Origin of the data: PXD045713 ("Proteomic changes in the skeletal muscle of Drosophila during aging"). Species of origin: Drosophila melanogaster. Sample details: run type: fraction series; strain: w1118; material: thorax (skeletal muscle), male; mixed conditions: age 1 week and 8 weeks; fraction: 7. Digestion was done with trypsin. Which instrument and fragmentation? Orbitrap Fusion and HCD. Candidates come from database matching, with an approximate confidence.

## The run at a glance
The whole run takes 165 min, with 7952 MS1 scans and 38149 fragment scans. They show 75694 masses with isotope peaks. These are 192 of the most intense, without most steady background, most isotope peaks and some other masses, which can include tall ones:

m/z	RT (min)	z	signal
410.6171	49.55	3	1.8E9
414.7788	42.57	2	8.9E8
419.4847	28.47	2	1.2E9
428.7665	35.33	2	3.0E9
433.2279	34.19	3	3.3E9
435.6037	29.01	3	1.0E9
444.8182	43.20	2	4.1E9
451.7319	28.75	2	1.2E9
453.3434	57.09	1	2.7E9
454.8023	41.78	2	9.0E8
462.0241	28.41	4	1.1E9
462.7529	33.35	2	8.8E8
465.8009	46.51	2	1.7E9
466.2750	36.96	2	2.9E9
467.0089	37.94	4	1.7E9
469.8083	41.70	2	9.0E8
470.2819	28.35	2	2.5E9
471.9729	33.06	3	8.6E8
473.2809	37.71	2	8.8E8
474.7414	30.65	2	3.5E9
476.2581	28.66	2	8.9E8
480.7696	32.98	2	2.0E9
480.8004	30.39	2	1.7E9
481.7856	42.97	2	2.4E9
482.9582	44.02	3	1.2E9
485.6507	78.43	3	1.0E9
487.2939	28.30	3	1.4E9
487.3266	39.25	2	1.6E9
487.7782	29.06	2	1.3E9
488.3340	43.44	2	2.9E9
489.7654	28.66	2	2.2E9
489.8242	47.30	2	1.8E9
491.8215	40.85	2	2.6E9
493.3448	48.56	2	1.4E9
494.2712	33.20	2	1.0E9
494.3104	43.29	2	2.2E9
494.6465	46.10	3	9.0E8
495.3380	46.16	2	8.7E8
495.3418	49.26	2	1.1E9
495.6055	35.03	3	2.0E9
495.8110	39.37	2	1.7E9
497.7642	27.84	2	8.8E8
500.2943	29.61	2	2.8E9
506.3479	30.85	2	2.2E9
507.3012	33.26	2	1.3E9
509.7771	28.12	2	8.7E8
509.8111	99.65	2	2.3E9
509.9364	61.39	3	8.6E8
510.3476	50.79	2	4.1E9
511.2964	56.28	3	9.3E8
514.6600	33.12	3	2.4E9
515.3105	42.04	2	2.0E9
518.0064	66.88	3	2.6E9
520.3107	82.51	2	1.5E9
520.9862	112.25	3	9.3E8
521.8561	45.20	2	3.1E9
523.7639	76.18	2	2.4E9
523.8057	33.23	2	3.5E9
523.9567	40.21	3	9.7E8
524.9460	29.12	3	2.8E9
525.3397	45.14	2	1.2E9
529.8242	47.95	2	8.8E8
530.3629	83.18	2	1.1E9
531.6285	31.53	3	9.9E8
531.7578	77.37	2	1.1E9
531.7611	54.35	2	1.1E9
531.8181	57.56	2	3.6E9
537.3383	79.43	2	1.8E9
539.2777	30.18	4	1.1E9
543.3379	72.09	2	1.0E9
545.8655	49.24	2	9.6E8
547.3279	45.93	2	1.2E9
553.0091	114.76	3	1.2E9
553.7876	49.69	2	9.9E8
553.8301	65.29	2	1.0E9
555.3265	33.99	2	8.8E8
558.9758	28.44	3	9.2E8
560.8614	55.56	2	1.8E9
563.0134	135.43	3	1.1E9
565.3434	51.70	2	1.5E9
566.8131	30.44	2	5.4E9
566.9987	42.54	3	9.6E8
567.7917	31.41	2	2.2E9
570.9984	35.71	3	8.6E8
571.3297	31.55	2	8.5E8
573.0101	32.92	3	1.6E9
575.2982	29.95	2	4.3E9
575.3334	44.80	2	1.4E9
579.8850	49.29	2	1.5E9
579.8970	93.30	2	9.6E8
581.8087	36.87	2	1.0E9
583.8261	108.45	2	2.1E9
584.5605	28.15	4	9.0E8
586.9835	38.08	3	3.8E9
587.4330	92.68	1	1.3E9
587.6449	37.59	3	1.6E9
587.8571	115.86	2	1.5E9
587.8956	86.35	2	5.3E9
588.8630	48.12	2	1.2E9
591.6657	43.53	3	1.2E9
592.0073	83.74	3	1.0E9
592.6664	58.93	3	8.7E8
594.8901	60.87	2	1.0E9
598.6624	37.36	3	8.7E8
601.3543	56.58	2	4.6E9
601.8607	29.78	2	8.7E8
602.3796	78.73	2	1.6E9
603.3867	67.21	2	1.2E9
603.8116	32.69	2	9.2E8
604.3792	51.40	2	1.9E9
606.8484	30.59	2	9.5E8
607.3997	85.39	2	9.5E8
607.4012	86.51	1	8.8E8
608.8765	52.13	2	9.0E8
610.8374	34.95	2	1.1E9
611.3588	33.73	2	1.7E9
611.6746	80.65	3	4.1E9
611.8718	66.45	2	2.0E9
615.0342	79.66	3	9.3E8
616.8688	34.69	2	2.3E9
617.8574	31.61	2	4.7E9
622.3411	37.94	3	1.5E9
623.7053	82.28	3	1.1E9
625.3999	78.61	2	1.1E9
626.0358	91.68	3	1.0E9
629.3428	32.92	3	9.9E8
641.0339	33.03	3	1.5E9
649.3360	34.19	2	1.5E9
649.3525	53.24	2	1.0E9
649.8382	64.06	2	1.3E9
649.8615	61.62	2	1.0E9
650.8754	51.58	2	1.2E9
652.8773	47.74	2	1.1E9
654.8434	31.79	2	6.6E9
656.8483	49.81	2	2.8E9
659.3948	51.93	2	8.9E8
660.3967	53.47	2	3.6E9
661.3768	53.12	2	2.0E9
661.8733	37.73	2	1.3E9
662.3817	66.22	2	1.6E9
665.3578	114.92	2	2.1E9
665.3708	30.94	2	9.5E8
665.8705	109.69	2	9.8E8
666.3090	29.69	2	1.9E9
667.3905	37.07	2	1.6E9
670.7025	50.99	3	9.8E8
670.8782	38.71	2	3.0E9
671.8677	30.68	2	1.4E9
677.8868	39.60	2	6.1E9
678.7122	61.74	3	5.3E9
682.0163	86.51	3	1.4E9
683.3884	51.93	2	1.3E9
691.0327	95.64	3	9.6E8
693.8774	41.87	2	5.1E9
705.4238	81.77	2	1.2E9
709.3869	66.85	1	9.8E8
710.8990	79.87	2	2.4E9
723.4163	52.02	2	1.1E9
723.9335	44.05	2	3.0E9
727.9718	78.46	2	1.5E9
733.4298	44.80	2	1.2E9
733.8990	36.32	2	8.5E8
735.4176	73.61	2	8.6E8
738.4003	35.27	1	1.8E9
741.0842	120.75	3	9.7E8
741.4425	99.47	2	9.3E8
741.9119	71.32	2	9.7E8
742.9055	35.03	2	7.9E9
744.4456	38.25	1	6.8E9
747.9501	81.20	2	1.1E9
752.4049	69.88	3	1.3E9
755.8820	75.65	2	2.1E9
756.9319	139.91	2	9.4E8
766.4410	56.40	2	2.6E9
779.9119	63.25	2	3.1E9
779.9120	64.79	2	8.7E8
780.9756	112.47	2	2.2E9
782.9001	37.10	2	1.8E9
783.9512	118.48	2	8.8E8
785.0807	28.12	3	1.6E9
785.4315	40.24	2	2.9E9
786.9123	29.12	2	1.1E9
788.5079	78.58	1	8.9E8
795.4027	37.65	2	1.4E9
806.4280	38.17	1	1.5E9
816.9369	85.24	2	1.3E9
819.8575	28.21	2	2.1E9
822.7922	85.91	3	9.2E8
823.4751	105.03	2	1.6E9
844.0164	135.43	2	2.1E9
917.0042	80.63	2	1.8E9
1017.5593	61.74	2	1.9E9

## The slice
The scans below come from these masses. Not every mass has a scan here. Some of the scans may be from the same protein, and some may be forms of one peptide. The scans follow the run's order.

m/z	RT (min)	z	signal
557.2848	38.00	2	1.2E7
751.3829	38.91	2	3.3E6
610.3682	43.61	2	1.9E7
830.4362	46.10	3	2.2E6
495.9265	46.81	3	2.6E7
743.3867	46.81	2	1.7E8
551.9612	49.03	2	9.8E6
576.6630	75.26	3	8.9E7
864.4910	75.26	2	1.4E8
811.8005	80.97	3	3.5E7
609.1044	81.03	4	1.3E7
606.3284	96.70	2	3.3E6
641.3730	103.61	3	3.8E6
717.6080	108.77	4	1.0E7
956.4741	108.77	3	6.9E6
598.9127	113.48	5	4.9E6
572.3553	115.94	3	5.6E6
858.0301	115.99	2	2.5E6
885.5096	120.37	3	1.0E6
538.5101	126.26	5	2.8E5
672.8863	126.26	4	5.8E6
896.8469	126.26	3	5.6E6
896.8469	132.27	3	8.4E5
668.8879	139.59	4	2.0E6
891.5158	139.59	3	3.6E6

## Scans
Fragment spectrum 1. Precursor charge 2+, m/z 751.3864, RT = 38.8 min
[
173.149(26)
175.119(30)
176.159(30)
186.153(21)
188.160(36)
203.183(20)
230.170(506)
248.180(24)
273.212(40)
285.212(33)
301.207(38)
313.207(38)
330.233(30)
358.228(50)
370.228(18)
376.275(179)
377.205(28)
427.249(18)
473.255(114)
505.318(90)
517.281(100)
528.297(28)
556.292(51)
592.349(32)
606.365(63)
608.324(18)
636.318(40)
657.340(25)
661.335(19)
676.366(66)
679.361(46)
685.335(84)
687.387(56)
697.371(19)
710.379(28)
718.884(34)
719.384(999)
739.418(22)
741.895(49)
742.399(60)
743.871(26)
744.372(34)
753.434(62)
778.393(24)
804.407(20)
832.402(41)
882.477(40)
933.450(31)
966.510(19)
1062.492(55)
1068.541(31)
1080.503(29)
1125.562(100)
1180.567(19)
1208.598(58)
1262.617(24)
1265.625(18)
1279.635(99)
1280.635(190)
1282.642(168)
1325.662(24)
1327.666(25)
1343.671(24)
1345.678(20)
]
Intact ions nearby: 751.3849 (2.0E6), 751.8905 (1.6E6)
Fragment ions: y1 at 376.275, y2 at 505.318, y3 at 606.365, y4 at 753.434, y5 at 882.477, y7 at 1068.541, y8 at 1125.562, b1 at 377.205, b2-CH4SO at 370.228, b3-CH4SO at 427.249, b4-CH4SO at 556.292, b5-CH4SO at 685.335, b6-CH4SO at 832.402, b7-CH4SO at 933.450, b8-CH4SO at 1062.492, prec-CH4SO++ at 719.384, tag ion at 230.170
Rank 1: (+229.16)-M(+15.99)GGEEFTEK(+229.16)
How sure: 0.90
Other possibilities: -
From: Atlastin (atl, Q9VC57)

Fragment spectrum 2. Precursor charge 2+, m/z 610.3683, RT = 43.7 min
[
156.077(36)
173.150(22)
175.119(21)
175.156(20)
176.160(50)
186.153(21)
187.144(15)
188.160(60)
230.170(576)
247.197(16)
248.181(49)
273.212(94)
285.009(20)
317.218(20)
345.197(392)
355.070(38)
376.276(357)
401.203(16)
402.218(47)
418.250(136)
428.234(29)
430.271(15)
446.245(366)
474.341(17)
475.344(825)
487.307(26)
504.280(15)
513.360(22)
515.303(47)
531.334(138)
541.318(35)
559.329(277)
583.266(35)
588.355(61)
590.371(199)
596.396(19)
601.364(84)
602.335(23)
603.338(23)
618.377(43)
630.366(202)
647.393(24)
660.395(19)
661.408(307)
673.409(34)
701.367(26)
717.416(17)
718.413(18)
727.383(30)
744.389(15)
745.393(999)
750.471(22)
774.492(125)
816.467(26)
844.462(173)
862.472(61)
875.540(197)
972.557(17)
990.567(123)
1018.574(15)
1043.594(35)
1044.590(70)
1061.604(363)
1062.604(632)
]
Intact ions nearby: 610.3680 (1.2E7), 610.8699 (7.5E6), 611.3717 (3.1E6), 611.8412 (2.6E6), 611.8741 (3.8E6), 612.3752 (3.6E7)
Fragment ions: y1 at 376.276, y2 at 475.344, y3 at 590.371, y4 at 661.408, y5 at 774.492, y6 at 875.540, b1 at 345.197, b2 at 446.245, b3 at 559.329, b4 at 630.366, b5 at 745.393, b6 at 844.462, b2-H2O at 428.234, b3-H2O at 541.318, b5-H2O at 727.383, a2 at 418.250, a3 at 531.334, a6 at 816.467, prec-H2O++ at 601.364, internal TIAD at 401.203, tag ion at 230.170
Rank 1: (+229.16)-DTIADVK(+229.16)
How sure: 0.99
Other possibilities: -
From: LD24308p (orion, Q9W3M4)

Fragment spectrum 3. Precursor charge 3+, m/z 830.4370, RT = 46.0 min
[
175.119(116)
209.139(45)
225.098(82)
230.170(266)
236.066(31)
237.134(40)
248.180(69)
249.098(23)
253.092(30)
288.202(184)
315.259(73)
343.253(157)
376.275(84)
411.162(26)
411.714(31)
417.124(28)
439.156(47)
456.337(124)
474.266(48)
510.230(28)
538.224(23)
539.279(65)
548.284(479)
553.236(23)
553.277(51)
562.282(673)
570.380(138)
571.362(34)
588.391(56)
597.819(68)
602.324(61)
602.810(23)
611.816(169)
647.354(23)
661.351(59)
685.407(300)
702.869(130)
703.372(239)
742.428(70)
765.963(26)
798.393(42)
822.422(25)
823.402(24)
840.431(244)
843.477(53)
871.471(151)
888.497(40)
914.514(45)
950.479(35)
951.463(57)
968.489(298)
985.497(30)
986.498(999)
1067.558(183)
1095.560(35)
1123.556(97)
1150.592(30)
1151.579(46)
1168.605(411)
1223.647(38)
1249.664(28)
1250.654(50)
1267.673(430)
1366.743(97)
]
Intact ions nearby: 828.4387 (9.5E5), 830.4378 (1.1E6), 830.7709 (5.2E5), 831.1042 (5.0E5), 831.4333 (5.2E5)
Fragment ions: y1 at 175.119, y2 at 288.202, y4 at 474.266, y5 at 602.324, y6 at 703.372, y7 at 840.431, y8 at 968.489, y9 at 1067.558, y10 at 1168.605, y11 at 1267.673, y12 at 1366.743, b1 at 343.253, b2 at 456.337, b3 at 570.380, b4 at 685.407, b5 at 742.428, b6 at 871.471, b7 at 986.498, b8 at 1123.556, b8++ at 562.282, b9++ at 611.816, b10++ at 661.351, y7-H2O at 822.422, y7-NH3 at 823.402, y7-H2O++ at 411.714, y8-H2O at 950.479, y8-NH3 at 951.463, y10-H2O at 1150.592, y10-NH3 at 1151.579, y11-H2O at 1249.664, y11-NH3 at 1250.654, b8-H2O++ at 553.277, b9-H2O++ at 602.810, b11-H2O++ at 702.869, a1 at 315.259, a6 at 843.477, a8 at 1095.560, internal HV-CO at 209.139, internal DH-CO at 225.098, internal HV at 237.134, internal DH at 253.092, internal DGED at 417.124, internal GEDH at 439.156, tag ion at 230.170
Rank 1: (+229.16)-ILNDGEDHVVTVQHTQGELR
How sure: 0.99
Other possibilities: -
From: Laminin subunit alpha (LanA, Q00174)

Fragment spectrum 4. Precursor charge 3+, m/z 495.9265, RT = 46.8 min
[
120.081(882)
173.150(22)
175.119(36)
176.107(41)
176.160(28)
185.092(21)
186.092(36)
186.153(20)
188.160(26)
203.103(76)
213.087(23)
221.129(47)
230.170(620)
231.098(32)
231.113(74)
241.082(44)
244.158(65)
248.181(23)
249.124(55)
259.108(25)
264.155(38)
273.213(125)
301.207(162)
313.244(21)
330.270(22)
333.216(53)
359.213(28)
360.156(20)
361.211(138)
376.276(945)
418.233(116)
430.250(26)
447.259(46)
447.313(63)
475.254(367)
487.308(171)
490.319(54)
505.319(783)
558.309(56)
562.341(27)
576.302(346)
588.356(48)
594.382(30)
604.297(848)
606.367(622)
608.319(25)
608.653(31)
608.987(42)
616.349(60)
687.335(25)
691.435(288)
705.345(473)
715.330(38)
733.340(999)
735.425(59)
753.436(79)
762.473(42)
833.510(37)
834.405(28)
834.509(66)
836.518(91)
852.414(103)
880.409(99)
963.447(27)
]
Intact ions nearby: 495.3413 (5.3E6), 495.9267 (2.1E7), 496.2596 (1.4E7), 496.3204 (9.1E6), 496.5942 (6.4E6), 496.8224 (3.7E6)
Compared with scan 1, the neutral mass is about 16.00 Da lighter. The peaks in common include scan 1's y1, y2, y3 and y4. Shifted by that mass: that scan's b1 to 361.211.
Fragment ions: y1 at 376.276, y2 at 505.319, y3 at 606.367, y4 at 753.436, b1 at 361.211, b2 at 418.233, b3 at 475.254, b4 at 604.297, b5 at 733.340, b6 at 880.409, y2-H2O at 487.308, y2-H2O++ at 244.158, y3-H2O at 588.356, y4-H2O at 735.425, b5-H2O at 715.330, b7-H2O at 963.447, a1 at 333.216, a3 at 447.259, a4 at 576.302, a5 at 705.345, a6 at 852.414, internal TE-CO at 203.103, internal TE-H2O at 213.087, internal FT-CO at 221.129, internal TE at 231.098, internal FT-H2O at 231.113, internal FT at 249.124, Imm-F at 120.081, tag ion at 230.170
Rank 1: (+229.16)-MGGEEFTEK(+229.16)
How sure: 0.99
Other possibilities: -
From: Atlastin (atl, Q9VC57)

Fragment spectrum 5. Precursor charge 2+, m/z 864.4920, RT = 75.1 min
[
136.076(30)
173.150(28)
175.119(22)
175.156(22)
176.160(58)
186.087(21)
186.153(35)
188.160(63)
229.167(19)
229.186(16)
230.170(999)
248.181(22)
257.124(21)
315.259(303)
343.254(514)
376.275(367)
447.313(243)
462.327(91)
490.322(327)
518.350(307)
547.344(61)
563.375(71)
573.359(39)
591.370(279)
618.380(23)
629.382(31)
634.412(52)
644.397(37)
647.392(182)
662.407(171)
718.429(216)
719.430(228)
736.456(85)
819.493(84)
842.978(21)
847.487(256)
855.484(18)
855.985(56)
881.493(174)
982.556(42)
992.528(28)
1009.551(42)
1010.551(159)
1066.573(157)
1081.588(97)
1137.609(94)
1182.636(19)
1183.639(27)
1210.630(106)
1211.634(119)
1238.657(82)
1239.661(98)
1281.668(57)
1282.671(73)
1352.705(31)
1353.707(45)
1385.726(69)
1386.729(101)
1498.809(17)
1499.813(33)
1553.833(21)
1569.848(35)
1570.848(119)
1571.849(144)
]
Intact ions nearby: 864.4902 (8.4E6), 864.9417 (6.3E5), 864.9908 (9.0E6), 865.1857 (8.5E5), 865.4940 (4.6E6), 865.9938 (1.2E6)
Fragment ions: y1 at 376.275, y2 at 447.313, y3 at 518.350, y4 at 647.392, y5 at 718.429, y6 at 881.493, y7 at 1009.551, y8 at 1066.573, y9 at 1137.609, y10 at 1238.657, y11 at 1385.726, b1 at 343.254, b2 at 490.322, b3 at 591.370, b4 at 662.407, b5 at 719.430, b6 at 847.487, b7 at 1010.551, b8 at 1081.588, b9 at 1210.630, b10 at 1281.668, b11 at 1352.705, y4-H2O at 629.382, b3-H2O at 573.359, b4-H2O at 644.397, a1 at 315.259, a2 at 462.327, a3 at 563.375, a4 at 634.412, a6 at 819.493, a7 at 982.556, a9 at 1182.636, prec-H2O++ at 855.484, internal GQ at 186.087, internal AGQ at 257.124, Imm-Y at 136.076, tag ion at 230.170, a9 M+1 at 1183.639, b9 M+1 at 1211.634, y10 M+1 at 1239.661, b10 M+1 at 1282.671, b11 M+1 at 1353.707, y11 M+1 at 1386.729
Rank 1: (+229.16)-LFTAGQYAEAAK(+229.16)
How sure: 0.99
Other possibilities: -
From: Clathrin heavy chain (Chc, P29742)

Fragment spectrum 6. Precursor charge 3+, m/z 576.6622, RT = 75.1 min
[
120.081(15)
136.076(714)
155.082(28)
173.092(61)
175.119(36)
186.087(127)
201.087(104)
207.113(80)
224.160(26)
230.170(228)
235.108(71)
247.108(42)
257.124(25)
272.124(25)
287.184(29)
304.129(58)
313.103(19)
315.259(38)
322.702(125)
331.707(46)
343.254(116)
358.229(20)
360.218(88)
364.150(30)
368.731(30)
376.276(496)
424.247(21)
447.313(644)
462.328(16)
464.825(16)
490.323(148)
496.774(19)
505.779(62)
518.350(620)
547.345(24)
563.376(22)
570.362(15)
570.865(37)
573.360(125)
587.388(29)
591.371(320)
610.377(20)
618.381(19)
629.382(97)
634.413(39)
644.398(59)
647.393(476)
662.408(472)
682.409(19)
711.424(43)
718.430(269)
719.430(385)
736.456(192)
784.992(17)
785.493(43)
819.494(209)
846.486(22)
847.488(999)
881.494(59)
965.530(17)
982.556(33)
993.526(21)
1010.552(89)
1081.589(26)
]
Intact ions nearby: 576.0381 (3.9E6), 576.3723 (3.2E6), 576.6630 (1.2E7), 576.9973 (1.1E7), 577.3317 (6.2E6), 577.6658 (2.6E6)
The same neutral mass as scan 5, at another charge and at about the same time. The peaks in common include that scan's b7, b8, y1, y2, y3, y4, y5 and y6.
Fragment ions: y1 at 376.276, y2 at 447.313, y2++ at 224.160, y3 at 518.350, y4 at 647.393, y5 at 718.430, y6 at 881.494, b1 at 343.254, b2 at 490.323, b3 at 591.371, b4 at 662.408, b5 at 719.430, b6 at 847.488, b7 at 1010.552, b8 at 1081.589, y4-H2O at 629.382, b3-H2O at 573.360, b4-H2O at 644.398, b7-NH3 at 993.526, a1 at 315.259, a2 at 462.328, a3 at 563.376, a4 at 634.413, a6 at 819.494, a7 at 982.556, internal TA-H2O at 155.082, internal TA at 173.092, internal GQ at 186.087, internal AE at 201.087, internal YA-CO at 207.113, internal YA at 235.108, internal AGQ at 257.124, internal AEA at 272.124, internal YAE at 364.150, Imm-F at 120.081, Imm-Y at 136.076, tag ion at 230.170
Rank 1: (+229.16)-LFTAGQYAEAAK(+229.16)
How sure: 0.99
Other possibilities: -
From: Clathrin heavy chain (Chc, P29742)

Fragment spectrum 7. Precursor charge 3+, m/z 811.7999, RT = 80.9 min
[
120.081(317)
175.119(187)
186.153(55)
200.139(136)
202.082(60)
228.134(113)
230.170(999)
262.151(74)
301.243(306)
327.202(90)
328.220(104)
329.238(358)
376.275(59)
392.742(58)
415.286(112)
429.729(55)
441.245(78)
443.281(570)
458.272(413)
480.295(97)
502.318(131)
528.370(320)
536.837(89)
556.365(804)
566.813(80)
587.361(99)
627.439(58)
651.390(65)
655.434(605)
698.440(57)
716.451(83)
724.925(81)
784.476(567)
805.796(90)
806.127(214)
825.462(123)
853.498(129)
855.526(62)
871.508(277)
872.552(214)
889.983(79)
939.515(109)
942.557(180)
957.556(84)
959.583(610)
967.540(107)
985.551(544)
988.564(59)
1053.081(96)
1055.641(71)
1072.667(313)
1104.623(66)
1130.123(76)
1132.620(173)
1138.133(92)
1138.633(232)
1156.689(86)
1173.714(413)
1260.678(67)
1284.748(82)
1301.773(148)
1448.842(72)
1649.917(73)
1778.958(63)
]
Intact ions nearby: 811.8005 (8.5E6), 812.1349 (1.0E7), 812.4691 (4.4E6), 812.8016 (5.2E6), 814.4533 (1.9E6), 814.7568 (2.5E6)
Fragment ions: y1 at 175.119, y2 at 262.151, y4 at 458.272, y6 at 872.552, y7 at 959.583, y7++ at 480.295, y8 at 1072.667, y8++ at 536.837, y9 at 1173.714, y9++ at 587.361, y10 at 1301.773, y10++ at 651.390, y11 at 1448.842, y11++ at 724.925, y13 at 1649.917, y13++ at 825.462, y14 at 1778.958, y14++ at 889.983, y15++ at 939.515, y17++ at 1053.081, b1 at 329.238, b2 at 443.281, b3 at 556.365, b4 at 655.434, b5 at 784.476, b6 at 871.508, b7 at 985.551, b8 at 1132.620, b9 at 1260.678, b14++ at 988.564, y4-NH3 at 441.245, y6-NH3 at 855.526, y7-NH3 at 942.557, y8-NH3 at 1055.641, y9-NH3 at 1156.689, y10-NH3 at 1284.748, b6-H2O at 853.498, b7-H2O at 967.540, a1 at 301.243, a2 at 415.286, a3 at 528.370, a4 at 627.439, a7 at 957.556, a8 at 1104.623, prec-H2O+++ at 805.796, prec-NH3+++ at 806.127, internal NI-CO at 200.139, internal SN at 202.082, internal NI at 228.134, internal NIV at 327.202, internal SGK(+229.16) at 502.318, Imm-F at 120.081, tag ion at 230.170
Rank 1: (+229.16)-VNIVESNFQTISGK(+229.16)PVSR
How sure: 0.99
Other possibilities: -
From: Laminin subunit alpha (LanA, Q00174)

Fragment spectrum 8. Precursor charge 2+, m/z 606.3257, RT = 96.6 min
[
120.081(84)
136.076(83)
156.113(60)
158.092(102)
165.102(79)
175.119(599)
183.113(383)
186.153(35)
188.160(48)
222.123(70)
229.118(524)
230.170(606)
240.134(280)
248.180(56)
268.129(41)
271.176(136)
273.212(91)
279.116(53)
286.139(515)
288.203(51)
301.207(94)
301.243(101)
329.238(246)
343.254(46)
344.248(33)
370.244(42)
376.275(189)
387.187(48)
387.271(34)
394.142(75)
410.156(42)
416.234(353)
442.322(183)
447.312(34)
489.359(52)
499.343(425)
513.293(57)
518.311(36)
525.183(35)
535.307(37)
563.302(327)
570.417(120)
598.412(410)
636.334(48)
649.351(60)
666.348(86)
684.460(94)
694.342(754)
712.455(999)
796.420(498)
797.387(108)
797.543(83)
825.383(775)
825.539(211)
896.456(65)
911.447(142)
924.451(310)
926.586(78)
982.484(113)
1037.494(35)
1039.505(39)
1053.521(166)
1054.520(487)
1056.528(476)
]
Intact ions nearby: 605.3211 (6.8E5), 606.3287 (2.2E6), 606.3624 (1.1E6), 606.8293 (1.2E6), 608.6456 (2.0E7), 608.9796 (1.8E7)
Fragment ions: y1 at 175.119, y2 at 288.203, y3 at 387.271, y4 at 518.311, y5 at 649.351, y6 at 796.420, y7 at 911.447, b1 at 301.207, b2 at 416.234, b3 at 563.302, b4 at 694.342, b5 at 825.383, b6 at 924.451, y1-NH3 at 158.092, y2-NH3 at 271.176, y3-NH3 at 370.244, a1 at 273.212, a3 at 535.307, a4 at 666.348, a5 at 797.387, a6 at 896.456, internal DFM at 394.142, internal FMM at 410.156, internal DFMM at 525.183, Imm-F at 120.081, tag ion at 230.170
Rank 1: (+229.16)-ADFMMVLR
How sure: 0.99
Other possibilities: -
From: Laminin subunit alpha (LanA, Q00174)

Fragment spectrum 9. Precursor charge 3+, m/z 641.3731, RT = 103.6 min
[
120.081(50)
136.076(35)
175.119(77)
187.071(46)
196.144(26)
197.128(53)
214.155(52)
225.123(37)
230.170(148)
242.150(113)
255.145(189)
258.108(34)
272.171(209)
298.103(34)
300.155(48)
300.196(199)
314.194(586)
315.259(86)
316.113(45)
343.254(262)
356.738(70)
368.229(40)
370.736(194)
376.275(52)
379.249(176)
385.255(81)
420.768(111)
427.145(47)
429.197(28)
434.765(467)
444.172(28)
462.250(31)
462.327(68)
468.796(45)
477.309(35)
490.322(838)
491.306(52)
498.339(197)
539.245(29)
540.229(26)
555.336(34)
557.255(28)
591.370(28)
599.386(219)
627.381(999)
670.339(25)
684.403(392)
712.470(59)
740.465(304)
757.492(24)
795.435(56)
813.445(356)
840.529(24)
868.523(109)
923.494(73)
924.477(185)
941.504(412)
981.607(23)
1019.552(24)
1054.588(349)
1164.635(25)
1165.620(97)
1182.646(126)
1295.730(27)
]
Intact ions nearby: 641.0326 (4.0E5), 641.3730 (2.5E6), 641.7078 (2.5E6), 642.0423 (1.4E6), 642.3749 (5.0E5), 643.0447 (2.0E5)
Fragment ions: y1 at 175.119, y2 at 272.171, y3 at 385.255, y4 at 498.339, y6 at 684.403, y7 at 813.445, y8 at 941.504, y9 at 1054.588, y10 at 1182.646, b1 at 343.254, b2 at 490.322, b3 at 627.381, b3++ at 314.194, b4 at 740.465, b4++ at 370.736, b5 at 868.523, b5++ at 434.765, b6 at 981.607, b6++ at 491.306, b7++ at 555.336, b9 at 1295.730, y2-NH3 at 255.145, y3-NH3 at 368.229, y7-H2O at 795.435, y8-H2O at 923.494, y8-NH3 at 924.477, y8-H2O++ at 462.250, y10-H2O at 1164.635, y10-NH3 at 1165.620, a1 at 315.259, a2 at 462.327, a3 at 599.386, a4 at 712.470, a5 at 840.529, internal EG at 187.071, internal LQ-CO at 214.155, internal LQ at 242.150, internal QE at 258.108, internal EGE-H2O at 298.103, internal GEL at 300.155, internal EGE at 316.113, internal EGEL at 429.197, internal QEGE at 444.172, Imm-F at 120.081, tag ion at 230.170
Rank 1: (+229.16)-IFHLQIQEGELLPR
How sure: 0.99
Other possibilities: -
From: LD24308p (orion, Q9W3M4)

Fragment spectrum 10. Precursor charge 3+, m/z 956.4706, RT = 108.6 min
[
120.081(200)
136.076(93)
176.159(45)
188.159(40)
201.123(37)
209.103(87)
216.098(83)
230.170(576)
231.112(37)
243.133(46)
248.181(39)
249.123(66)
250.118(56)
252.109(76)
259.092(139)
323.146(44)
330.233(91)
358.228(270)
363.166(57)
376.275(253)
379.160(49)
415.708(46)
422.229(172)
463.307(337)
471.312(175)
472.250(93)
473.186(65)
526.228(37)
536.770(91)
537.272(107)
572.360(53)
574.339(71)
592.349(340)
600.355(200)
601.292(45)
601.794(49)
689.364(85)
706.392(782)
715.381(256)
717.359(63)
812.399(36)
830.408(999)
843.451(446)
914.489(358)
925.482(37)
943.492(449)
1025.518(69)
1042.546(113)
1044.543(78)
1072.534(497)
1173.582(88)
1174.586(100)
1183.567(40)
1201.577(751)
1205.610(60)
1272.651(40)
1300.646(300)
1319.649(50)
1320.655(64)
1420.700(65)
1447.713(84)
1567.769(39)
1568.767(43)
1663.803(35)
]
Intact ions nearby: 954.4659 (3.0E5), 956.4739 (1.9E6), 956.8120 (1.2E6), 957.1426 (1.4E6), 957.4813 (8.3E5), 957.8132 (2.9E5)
Fragment ions: y1 at 376.275, y2 at 463.307, y3 at 592.349, y4 at 706.392, y5 at 843.451, y5++ at 422.229, y6 at 914.489, y7 at 1042.546, y8 at 1205.610, y9 at 1319.649, y10 at 1420.700, y11 at 1567.769, b1 at 358.228, b2 at 471.312, b3 at 600.355, b4 at 715.381, b5 at 830.408, b6 at 943.492, b7 at 1072.534, b8 at 1201.577, b9 at 1300.646, b10 at 1447.713, y3-H2O at 574.339, y4-NH3 at 689.364, y7-NH3 at 1025.518, b5-H2O at 812.399, b6-H2O at 925.482, b8-H2O at 1183.567, a1 at 330.233, a3 at 572.360, a7 at 1044.543, a8 at 1173.582, a9 at 1272.651, internal AH at 209.103, internal TN at 216.098, internal FT-H2O at 231.112, internal LE at 243.133, internal FT at 249.123, internal HN at 252.109, internal EE at 259.092, internal AHN at 323.146, internal FTN at 363.166, internal TNY at 379.160, internal LEDD at 473.186, internal FTNY at 526.228, Imm-F at 120.081, Imm-Y at 136.076, tag ion at 230.170, a8 M+1 at 1174.586, y9 M+1 at 1320.655, y11 M+1 at 1568.767
Rank 1: (+229.16)-QLEDDLEEVFTNYQAHNESK(+229.16)
How sure: 0.99
Other possibilities: -
From: Atlastin (atl, Q9VC57)

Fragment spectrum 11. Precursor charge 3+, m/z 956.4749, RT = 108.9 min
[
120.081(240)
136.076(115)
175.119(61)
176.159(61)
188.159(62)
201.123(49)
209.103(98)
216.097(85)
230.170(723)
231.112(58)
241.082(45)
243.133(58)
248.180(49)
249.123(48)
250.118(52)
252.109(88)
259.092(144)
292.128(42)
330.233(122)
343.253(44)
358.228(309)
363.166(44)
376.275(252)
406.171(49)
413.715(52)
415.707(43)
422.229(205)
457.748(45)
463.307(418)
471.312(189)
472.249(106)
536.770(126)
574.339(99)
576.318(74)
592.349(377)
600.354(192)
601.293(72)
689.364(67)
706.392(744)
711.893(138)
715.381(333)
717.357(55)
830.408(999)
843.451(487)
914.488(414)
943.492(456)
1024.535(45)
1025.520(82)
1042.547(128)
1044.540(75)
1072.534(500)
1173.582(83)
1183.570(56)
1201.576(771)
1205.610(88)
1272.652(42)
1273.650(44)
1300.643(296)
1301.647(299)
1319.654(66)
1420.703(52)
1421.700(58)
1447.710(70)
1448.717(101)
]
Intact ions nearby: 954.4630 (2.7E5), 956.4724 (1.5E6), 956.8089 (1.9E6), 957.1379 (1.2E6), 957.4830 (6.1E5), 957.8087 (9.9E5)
Same precursor as scan 10 and at about the same time. Recurring here: scan 10's y4, y5, y5++, y6, y7, y8, y9 and y10.
Fragment ions: y1 at 376.275, y2 at 463.307, y3 at 592.349, y4 at 706.392, y5 at 843.451, y5++ at 422.229, y6 at 914.488, y6++ at 457.748, y7 at 1042.547, y8 at 1205.610, y9 at 1319.654, y10 at 1420.703, b1 at 358.228, b2 at 471.312, b3 at 600.354, b4 at 715.381, b5 at 830.408, b6 at 943.492, b7 at 1072.534, b8 at 1201.576, b9 at 1300.643, b10 at 1447.710, y3-H2O at 574.339, y4-NH3 at 689.364, y5-NH3++ at 413.715, y7-H2O at 1024.535, y7-NH3 at 1025.520, y9-H2O at 1301.647, b8-H2O at 1183.570, a1 at 330.233, a7 at 1044.540, a8 at 1173.582, a9 at 1272.652, internal AH at 209.103, internal TN at 216.097, internal FT-H2O at 231.112, internal EE-H2O at 241.082, internal LE at 243.133, internal FT at 249.123, internal HN at 252.109, internal EE at 259.092, internal YQ at 292.128, internal FTN at 363.166, internal NYQ at 406.171, Imm-F at 120.081, Imm-Y at 136.076, tag ion at 230.170, a9 M+1 at 1273.650, y10 M+1 at 1421.700, b10 M+1 at 1448.717
Rank 1: (+229.16)-QLEDDLEEVFTNYQAHNESK(+229.16)
How sure: 0.99
Other possibilities: -
From: Atlastin (atl, Q9VC57)

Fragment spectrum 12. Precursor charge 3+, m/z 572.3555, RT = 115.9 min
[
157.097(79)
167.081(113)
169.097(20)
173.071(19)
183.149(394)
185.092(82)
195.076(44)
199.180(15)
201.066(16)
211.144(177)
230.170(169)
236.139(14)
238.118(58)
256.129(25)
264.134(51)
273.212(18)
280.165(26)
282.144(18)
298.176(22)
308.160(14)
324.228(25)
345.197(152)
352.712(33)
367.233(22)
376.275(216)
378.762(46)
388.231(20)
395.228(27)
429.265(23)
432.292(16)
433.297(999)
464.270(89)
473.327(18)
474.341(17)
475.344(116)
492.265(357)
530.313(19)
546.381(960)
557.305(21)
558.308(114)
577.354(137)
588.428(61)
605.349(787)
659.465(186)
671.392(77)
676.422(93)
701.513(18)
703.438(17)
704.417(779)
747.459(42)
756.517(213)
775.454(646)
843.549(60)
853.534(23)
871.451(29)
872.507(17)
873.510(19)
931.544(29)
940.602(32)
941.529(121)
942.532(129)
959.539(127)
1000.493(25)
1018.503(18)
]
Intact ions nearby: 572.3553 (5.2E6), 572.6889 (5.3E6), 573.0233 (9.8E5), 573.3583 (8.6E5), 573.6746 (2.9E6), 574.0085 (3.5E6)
Fragment ions: y1 at 376.275, y2 at 433.297, y3 at 546.381, y4 at 659.465, y5 at 756.517, y5++ at 378.762, y6 at 843.549, y7 at 940.602, b1 at 345.197, b2 at 492.265, b3 at 605.349, b4 at 704.417, b5 at 775.454, b6 at 872.507, b7 at 959.539, b7-H2O at 941.529, a2 at 464.270, a3 at 577.354, a4 at 676.422, a5 at 747.459, a7 at 931.544, internal PS-CO at 157.097, internal PS-H2O at 167.081, internal AP at 169.097, internal PI-CO at 183.149, internal PS at 185.092, internal PI at 211.144, internal APS-H2O at 238.118, internal APS at 256.129, internal PSP-H2O at 264.134, internal SPI-H2O at 280.165, internal PSP at 282.144, internal SPI at 298.176, internal PIL at 324.228, internal PSPI at 395.228, tag ion at 230.170, b6 M+1 at 873.510, b7-H2O M+1 at 942.532
Rank 1: (+229.16)-DFLVAPSPILGK(+229.16)
How sure: 0.99
Other possibilities: -
From: Phosphatidylinositol 4-kinase alpha (Pi4KIIIalpha, Q9U1K8)

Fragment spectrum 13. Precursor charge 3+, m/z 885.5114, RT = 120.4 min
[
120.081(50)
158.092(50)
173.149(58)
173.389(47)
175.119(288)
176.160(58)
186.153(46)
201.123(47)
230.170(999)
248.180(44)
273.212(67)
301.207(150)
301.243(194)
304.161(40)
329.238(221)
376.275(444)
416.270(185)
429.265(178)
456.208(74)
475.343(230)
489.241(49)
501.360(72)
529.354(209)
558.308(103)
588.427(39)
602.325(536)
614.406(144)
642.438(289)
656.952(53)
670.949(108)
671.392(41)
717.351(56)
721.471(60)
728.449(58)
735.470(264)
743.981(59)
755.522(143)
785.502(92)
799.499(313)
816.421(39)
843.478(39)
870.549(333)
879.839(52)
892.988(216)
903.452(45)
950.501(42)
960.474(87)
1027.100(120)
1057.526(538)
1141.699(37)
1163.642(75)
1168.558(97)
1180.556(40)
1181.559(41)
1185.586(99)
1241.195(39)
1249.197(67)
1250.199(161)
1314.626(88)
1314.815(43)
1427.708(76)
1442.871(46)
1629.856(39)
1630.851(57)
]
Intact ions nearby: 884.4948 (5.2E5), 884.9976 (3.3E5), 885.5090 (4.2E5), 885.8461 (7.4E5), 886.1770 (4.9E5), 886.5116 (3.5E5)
Fragment ions: y1 at 175.119, y2 at 304.161, y4 at 489.241, y5 at 602.325, y6 at 717.351, y7 at 816.421, y8 at 903.452, y9 at 960.474, y10 at 1057.526, y11 at 1185.586, y12 at 1314.626, y13 at 1427.708, y14++ at 892.988, y15++ at 950.501, y19++ at 1163.642, b1 at 329.238, b2 at 416.270, b3 at 529.354, b4 at 642.438, b5 at 755.522, b6 at 870.549, b7++ at 614.406, b8++ at 670.949, b9++ at 735.470, b10++ at 799.499, b15++ at 1027.100, y1-NH3 at 158.092, y11-NH3 at 1168.558, a1 at 301.243, a3 at 501.360, prec-NH3+++ at 879.839, internal SL at 201.123, internal PGSVD at 456.208, internal K(+229.16)LEQ at 728.449, tag ion at 230.170
Rank 1: (+229.16)-VSLLIDK(+229.16)LEQPGSVDLNAER
How sure: 0.99
Other possibilities: -
From: Laminin subunit alpha (LanA, Q00174)

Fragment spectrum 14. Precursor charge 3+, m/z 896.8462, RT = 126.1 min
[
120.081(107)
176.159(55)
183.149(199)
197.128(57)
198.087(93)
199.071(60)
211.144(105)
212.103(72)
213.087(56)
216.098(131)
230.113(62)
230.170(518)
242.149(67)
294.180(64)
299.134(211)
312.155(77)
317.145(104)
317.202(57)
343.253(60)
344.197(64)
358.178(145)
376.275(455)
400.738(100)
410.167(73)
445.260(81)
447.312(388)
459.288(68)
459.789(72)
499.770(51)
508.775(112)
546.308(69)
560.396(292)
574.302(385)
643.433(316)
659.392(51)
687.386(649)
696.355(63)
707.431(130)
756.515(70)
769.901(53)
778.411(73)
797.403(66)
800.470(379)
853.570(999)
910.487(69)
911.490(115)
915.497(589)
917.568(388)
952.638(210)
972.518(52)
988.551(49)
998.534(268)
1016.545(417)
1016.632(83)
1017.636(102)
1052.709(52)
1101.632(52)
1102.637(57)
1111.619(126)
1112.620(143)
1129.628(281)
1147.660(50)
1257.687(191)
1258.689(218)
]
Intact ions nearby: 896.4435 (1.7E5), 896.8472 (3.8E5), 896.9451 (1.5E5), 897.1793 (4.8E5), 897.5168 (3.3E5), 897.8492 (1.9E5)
Fragment ions: y1 at 376.275, y2 at 447.312, y3 at 560.396, y4 at 707.431, y6 at 917.568, y6++ at 459.288, y7 at 1016.632, b1 at 317.202, b2 at 445.260, b3 at 574.302, b4 at 687.386, b5 at 800.470, b6 at 915.497, b7 at 1016.545, b8 at 1129.628, b9 at 1257.687, y4-CH4SO at 643.433, y5-CH4SO at 756.515, y6-CH4SO at 853.570, y7-CH4SO at 952.638, b7-H2O at 998.534, b8-H2O at 1111.619, a3 at 546.308, a4 at 659.392, a7 at 988.551, a8 at 1101.632, internal PI-CO at 183.149, internal VP at 197.128, internal TN-H2O at 198.087, internal PI at 211.144, internal QT-H2O at 212.103, internal TN at 216.098, internal QT at 230.113, internal LQ at 242.149, internal TNT-H2O at 299.134, internal TNT at 317.145, internal PIM(+15.99) at 358.178, tag ion at 230.170, y6++ M+1 at 459.789, y7 M+1 at 1017.636, a8 M+1 at 1102.637, b8-H2O M+1 at 1112.620, b9 M+1 at 1258.689
Rank 1: (+229.16)-SQELLDTLQTNTVVPIM(+15.99)LAK(+229.16)
How sure: 0.99
Other possibilities: -
From: LD36273p (sni, Q9W3H4)

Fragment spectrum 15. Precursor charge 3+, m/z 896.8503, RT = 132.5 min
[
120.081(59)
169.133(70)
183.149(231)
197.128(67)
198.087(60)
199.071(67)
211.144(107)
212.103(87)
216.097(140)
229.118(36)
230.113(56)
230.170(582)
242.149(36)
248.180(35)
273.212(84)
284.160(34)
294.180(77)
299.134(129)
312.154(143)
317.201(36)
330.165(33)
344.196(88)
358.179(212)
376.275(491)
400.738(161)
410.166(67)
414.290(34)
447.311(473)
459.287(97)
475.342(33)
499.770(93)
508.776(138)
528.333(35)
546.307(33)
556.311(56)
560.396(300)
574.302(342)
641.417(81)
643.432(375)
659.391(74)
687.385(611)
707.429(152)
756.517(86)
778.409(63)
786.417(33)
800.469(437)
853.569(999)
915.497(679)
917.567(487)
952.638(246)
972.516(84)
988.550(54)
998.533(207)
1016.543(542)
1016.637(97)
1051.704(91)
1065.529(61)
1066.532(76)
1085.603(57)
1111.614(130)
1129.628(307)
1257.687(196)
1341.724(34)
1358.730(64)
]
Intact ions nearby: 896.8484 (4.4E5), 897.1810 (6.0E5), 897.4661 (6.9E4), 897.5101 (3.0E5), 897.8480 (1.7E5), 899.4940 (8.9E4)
Same precursor as scan 14, but 6 min later. Shared peaks include scan 14's b9, y1, y2, y3, y4, y6, y6++ and y7.
Fragment ions: y1 at 376.275, y2 at 447.311, y3 at 560.396, y4 at 707.429, y6 at 917.567, y6++ at 459.287, y7 at 1016.637, b1 at 317.201, b3 at 574.302, b4 at 687.385, b5 at 800.469, b6 at 915.497, b7 at 1016.543, b8 at 1129.628, b9 at 1257.687, b10 at 1358.730, y4-CH4SO at 643.432, y5-CH4SO at 756.517, y6-CH4SO at 853.569, y7-CH4SO at 952.638, y8-CH4SO at 1051.704, b7-H2O at 998.533, b8-H2O at 1111.614, a3 at 546.307, a4 at 659.391, a7 at 988.550, internal VP-CO at 169.133, internal PI-CO at 183.149, internal VP at 197.128, internal TN-H2O at 198.087, internal PI at 211.144, internal QT-H2O at 212.103, internal TN at 216.097, internal LD at 229.118, internal QT at 230.113, internal LQ at 242.149, internal LDT-H2O at 312.154, internal LDT at 330.165, internal PIM(+15.99) at 358.179, tag ion at 230.170
Rank 1: (+229.16)-SQELLDTLQTNTVVPIM(+15.99)LAK(+229.16)
How sure: 0.99
Other possibilities: -
From: LD36273p (sni, Q9W3H4)

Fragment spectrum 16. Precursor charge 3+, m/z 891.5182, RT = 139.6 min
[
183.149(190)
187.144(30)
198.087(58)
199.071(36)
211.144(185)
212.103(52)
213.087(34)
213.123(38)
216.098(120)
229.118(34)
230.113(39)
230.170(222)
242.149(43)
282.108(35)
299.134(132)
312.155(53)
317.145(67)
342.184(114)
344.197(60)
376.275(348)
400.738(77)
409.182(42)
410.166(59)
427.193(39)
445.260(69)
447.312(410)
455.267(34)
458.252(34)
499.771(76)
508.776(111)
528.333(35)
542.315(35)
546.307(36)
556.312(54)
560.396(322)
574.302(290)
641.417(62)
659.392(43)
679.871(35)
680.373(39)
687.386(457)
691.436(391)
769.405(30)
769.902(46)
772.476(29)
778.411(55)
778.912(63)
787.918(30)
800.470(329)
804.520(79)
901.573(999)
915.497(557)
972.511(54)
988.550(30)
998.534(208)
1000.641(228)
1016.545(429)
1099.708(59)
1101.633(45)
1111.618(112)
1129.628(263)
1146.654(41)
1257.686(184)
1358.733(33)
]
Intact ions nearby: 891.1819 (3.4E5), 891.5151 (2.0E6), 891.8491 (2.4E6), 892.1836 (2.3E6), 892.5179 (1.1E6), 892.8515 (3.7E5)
Relative to scan 14, this peptide measures about 15.98 Da lighter. The peaks in common include that scan's b5, b6, b7, b8, b9, y1, y2 and y3. Moved by the same mass: that scan's y4 to 691.436, y6 to 901.573, y7 to 1000.641.
Fragment ions: y1 at 376.275, y2 at 447.312, y3 at 560.396, y4 at 691.436, y5 at 804.520, y6 at 901.573, y7 at 1000.641, y8 at 1099.708, b2 at 445.260, b3 at 574.302, b4 at 687.386, b5 at 800.470, b6 at 915.497, b7 at 1016.545, b8 at 1129.628, b9 at 1257.686, b10 at 1358.733, b7-H2O at 998.534, b8-H2O at 1111.618, a3 at 546.307, a4 at 659.392, a5 at 772.476, a7 at 988.550, a8 at 1101.633, internal PI-CO at 183.149, internal TN-H2O at 198.087, internal PI at 211.144, internal QT-H2O at 212.103, internal TN at 216.098, internal LD at 229.118, internal QT at 230.113, internal LQ at 242.149, internal TNT-H2O at 299.134, internal TNT at 317.145, internal PIM at 342.184, internal PIML at 455.267, tag ion at 230.170
Rank 1: (+229.16)-SQELLDTLQTNTVVPIMLAK(+229.16)
How sure: 0.99
Other possibilities: -
From: LD36273p (sni, Q9W3H4)

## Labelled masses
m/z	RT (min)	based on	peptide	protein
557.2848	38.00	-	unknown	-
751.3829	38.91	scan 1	(+229.16)-M(+15.99)GGEEFTEK(+229.16)	atl
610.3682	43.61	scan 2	(+229.16)-DTIADVK(+229.16)	orion
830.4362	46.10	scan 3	(+229.16)-ILNDGEDHVVTVQHTQGELR	LanA
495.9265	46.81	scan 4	(+229.16)-MGGEEFTEK(+229.16)	atl
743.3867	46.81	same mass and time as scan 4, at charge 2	(+229.16)-MGGEEFTEK(+229.16)	atl
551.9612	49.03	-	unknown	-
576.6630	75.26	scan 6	(+229.16)-LFTAGQYAEAAK(+229.16)	Chc
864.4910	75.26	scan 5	(+229.16)-LFTAGQYAEAAK(+229.16)	Chc
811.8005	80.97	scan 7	(+229.16)-VNIVESNFQTISGK(+229.16)PVSR	LanA
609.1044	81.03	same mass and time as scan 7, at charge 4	(+229.16)-VNIVESNFQTISGK(+229.16)PVSR	LanA
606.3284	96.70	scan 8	(+229.16)-ADFMMVLR	LanA
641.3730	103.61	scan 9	(+229.16)-IFHLQIQEGELLPR	orion
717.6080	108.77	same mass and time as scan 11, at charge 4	(+229.16)-QLEDDLEEVFTNYQAHNESK(+229.16)	atl
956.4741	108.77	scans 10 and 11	(+229.16)-QLEDDLEEVFTNYQAHNESK(+229.16)	atl
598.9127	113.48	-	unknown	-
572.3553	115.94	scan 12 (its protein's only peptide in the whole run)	(+229.16)-DFLVAPSPILGK(+229.16)	Pi4KIIIalpha (rests on one peptide)
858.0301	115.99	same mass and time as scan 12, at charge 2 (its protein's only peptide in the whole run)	(+229.16)-DFLVAPSPILGK(+229.16)	Pi4KIIIalpha (rests on one peptide)
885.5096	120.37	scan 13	(+229.16)-VSLLIDK(+229.16)LEQPGSVDLNAER	LanA
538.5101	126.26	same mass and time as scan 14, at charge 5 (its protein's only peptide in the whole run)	(+229.16)-SQELLDTLQTNTVVPIM(+15.99)LAK(+229.16)	sni (rests on one peptide)
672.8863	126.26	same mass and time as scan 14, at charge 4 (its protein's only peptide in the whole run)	(+229.16)-SQELLDTLQTNTVVPIM(+15.99)LAK(+229.16)	sni (rests on one peptide)
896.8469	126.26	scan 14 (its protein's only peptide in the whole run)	(+229.16)-SQELLDTLQTNTVVPIM(+15.99)LAK(+229.16)	sni (rests on one peptide)
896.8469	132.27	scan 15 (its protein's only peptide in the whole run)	(+229.16)-SQELLDTLQTNTVVPIM(+15.99)LAK(+229.16)	sni (rests on one peptide)
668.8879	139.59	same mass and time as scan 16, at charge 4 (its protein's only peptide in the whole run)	(+229.16)-SQELLDTLQTNTVVPIMLAK(+229.16)	sni (rests on one peptide)
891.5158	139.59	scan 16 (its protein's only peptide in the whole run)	(+229.16)-SQELLDTLQTNTVVPIMLAK(+229.16)	sni (rests on one peptide)

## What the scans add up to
- Scans 1, 4, 10 and 11: 2 peptides of Atlastin (atl, Q9VC57). These scans cover residues 383-391 and 395-414 of its 541 residues.
- Scans 2 and 9: 2 peptides of LD24308p (orion, Q9W3M4). These scans cover residues 429-435 and 451-464 of its 664 residues.
- Scans 3, 7, 8 and 13: 4 peptides of Laminin subunit alpha (LanA, Q00174). These scans cover residues 1705-1730, 3128-3147 and 3446-3465 of its 3712 residues.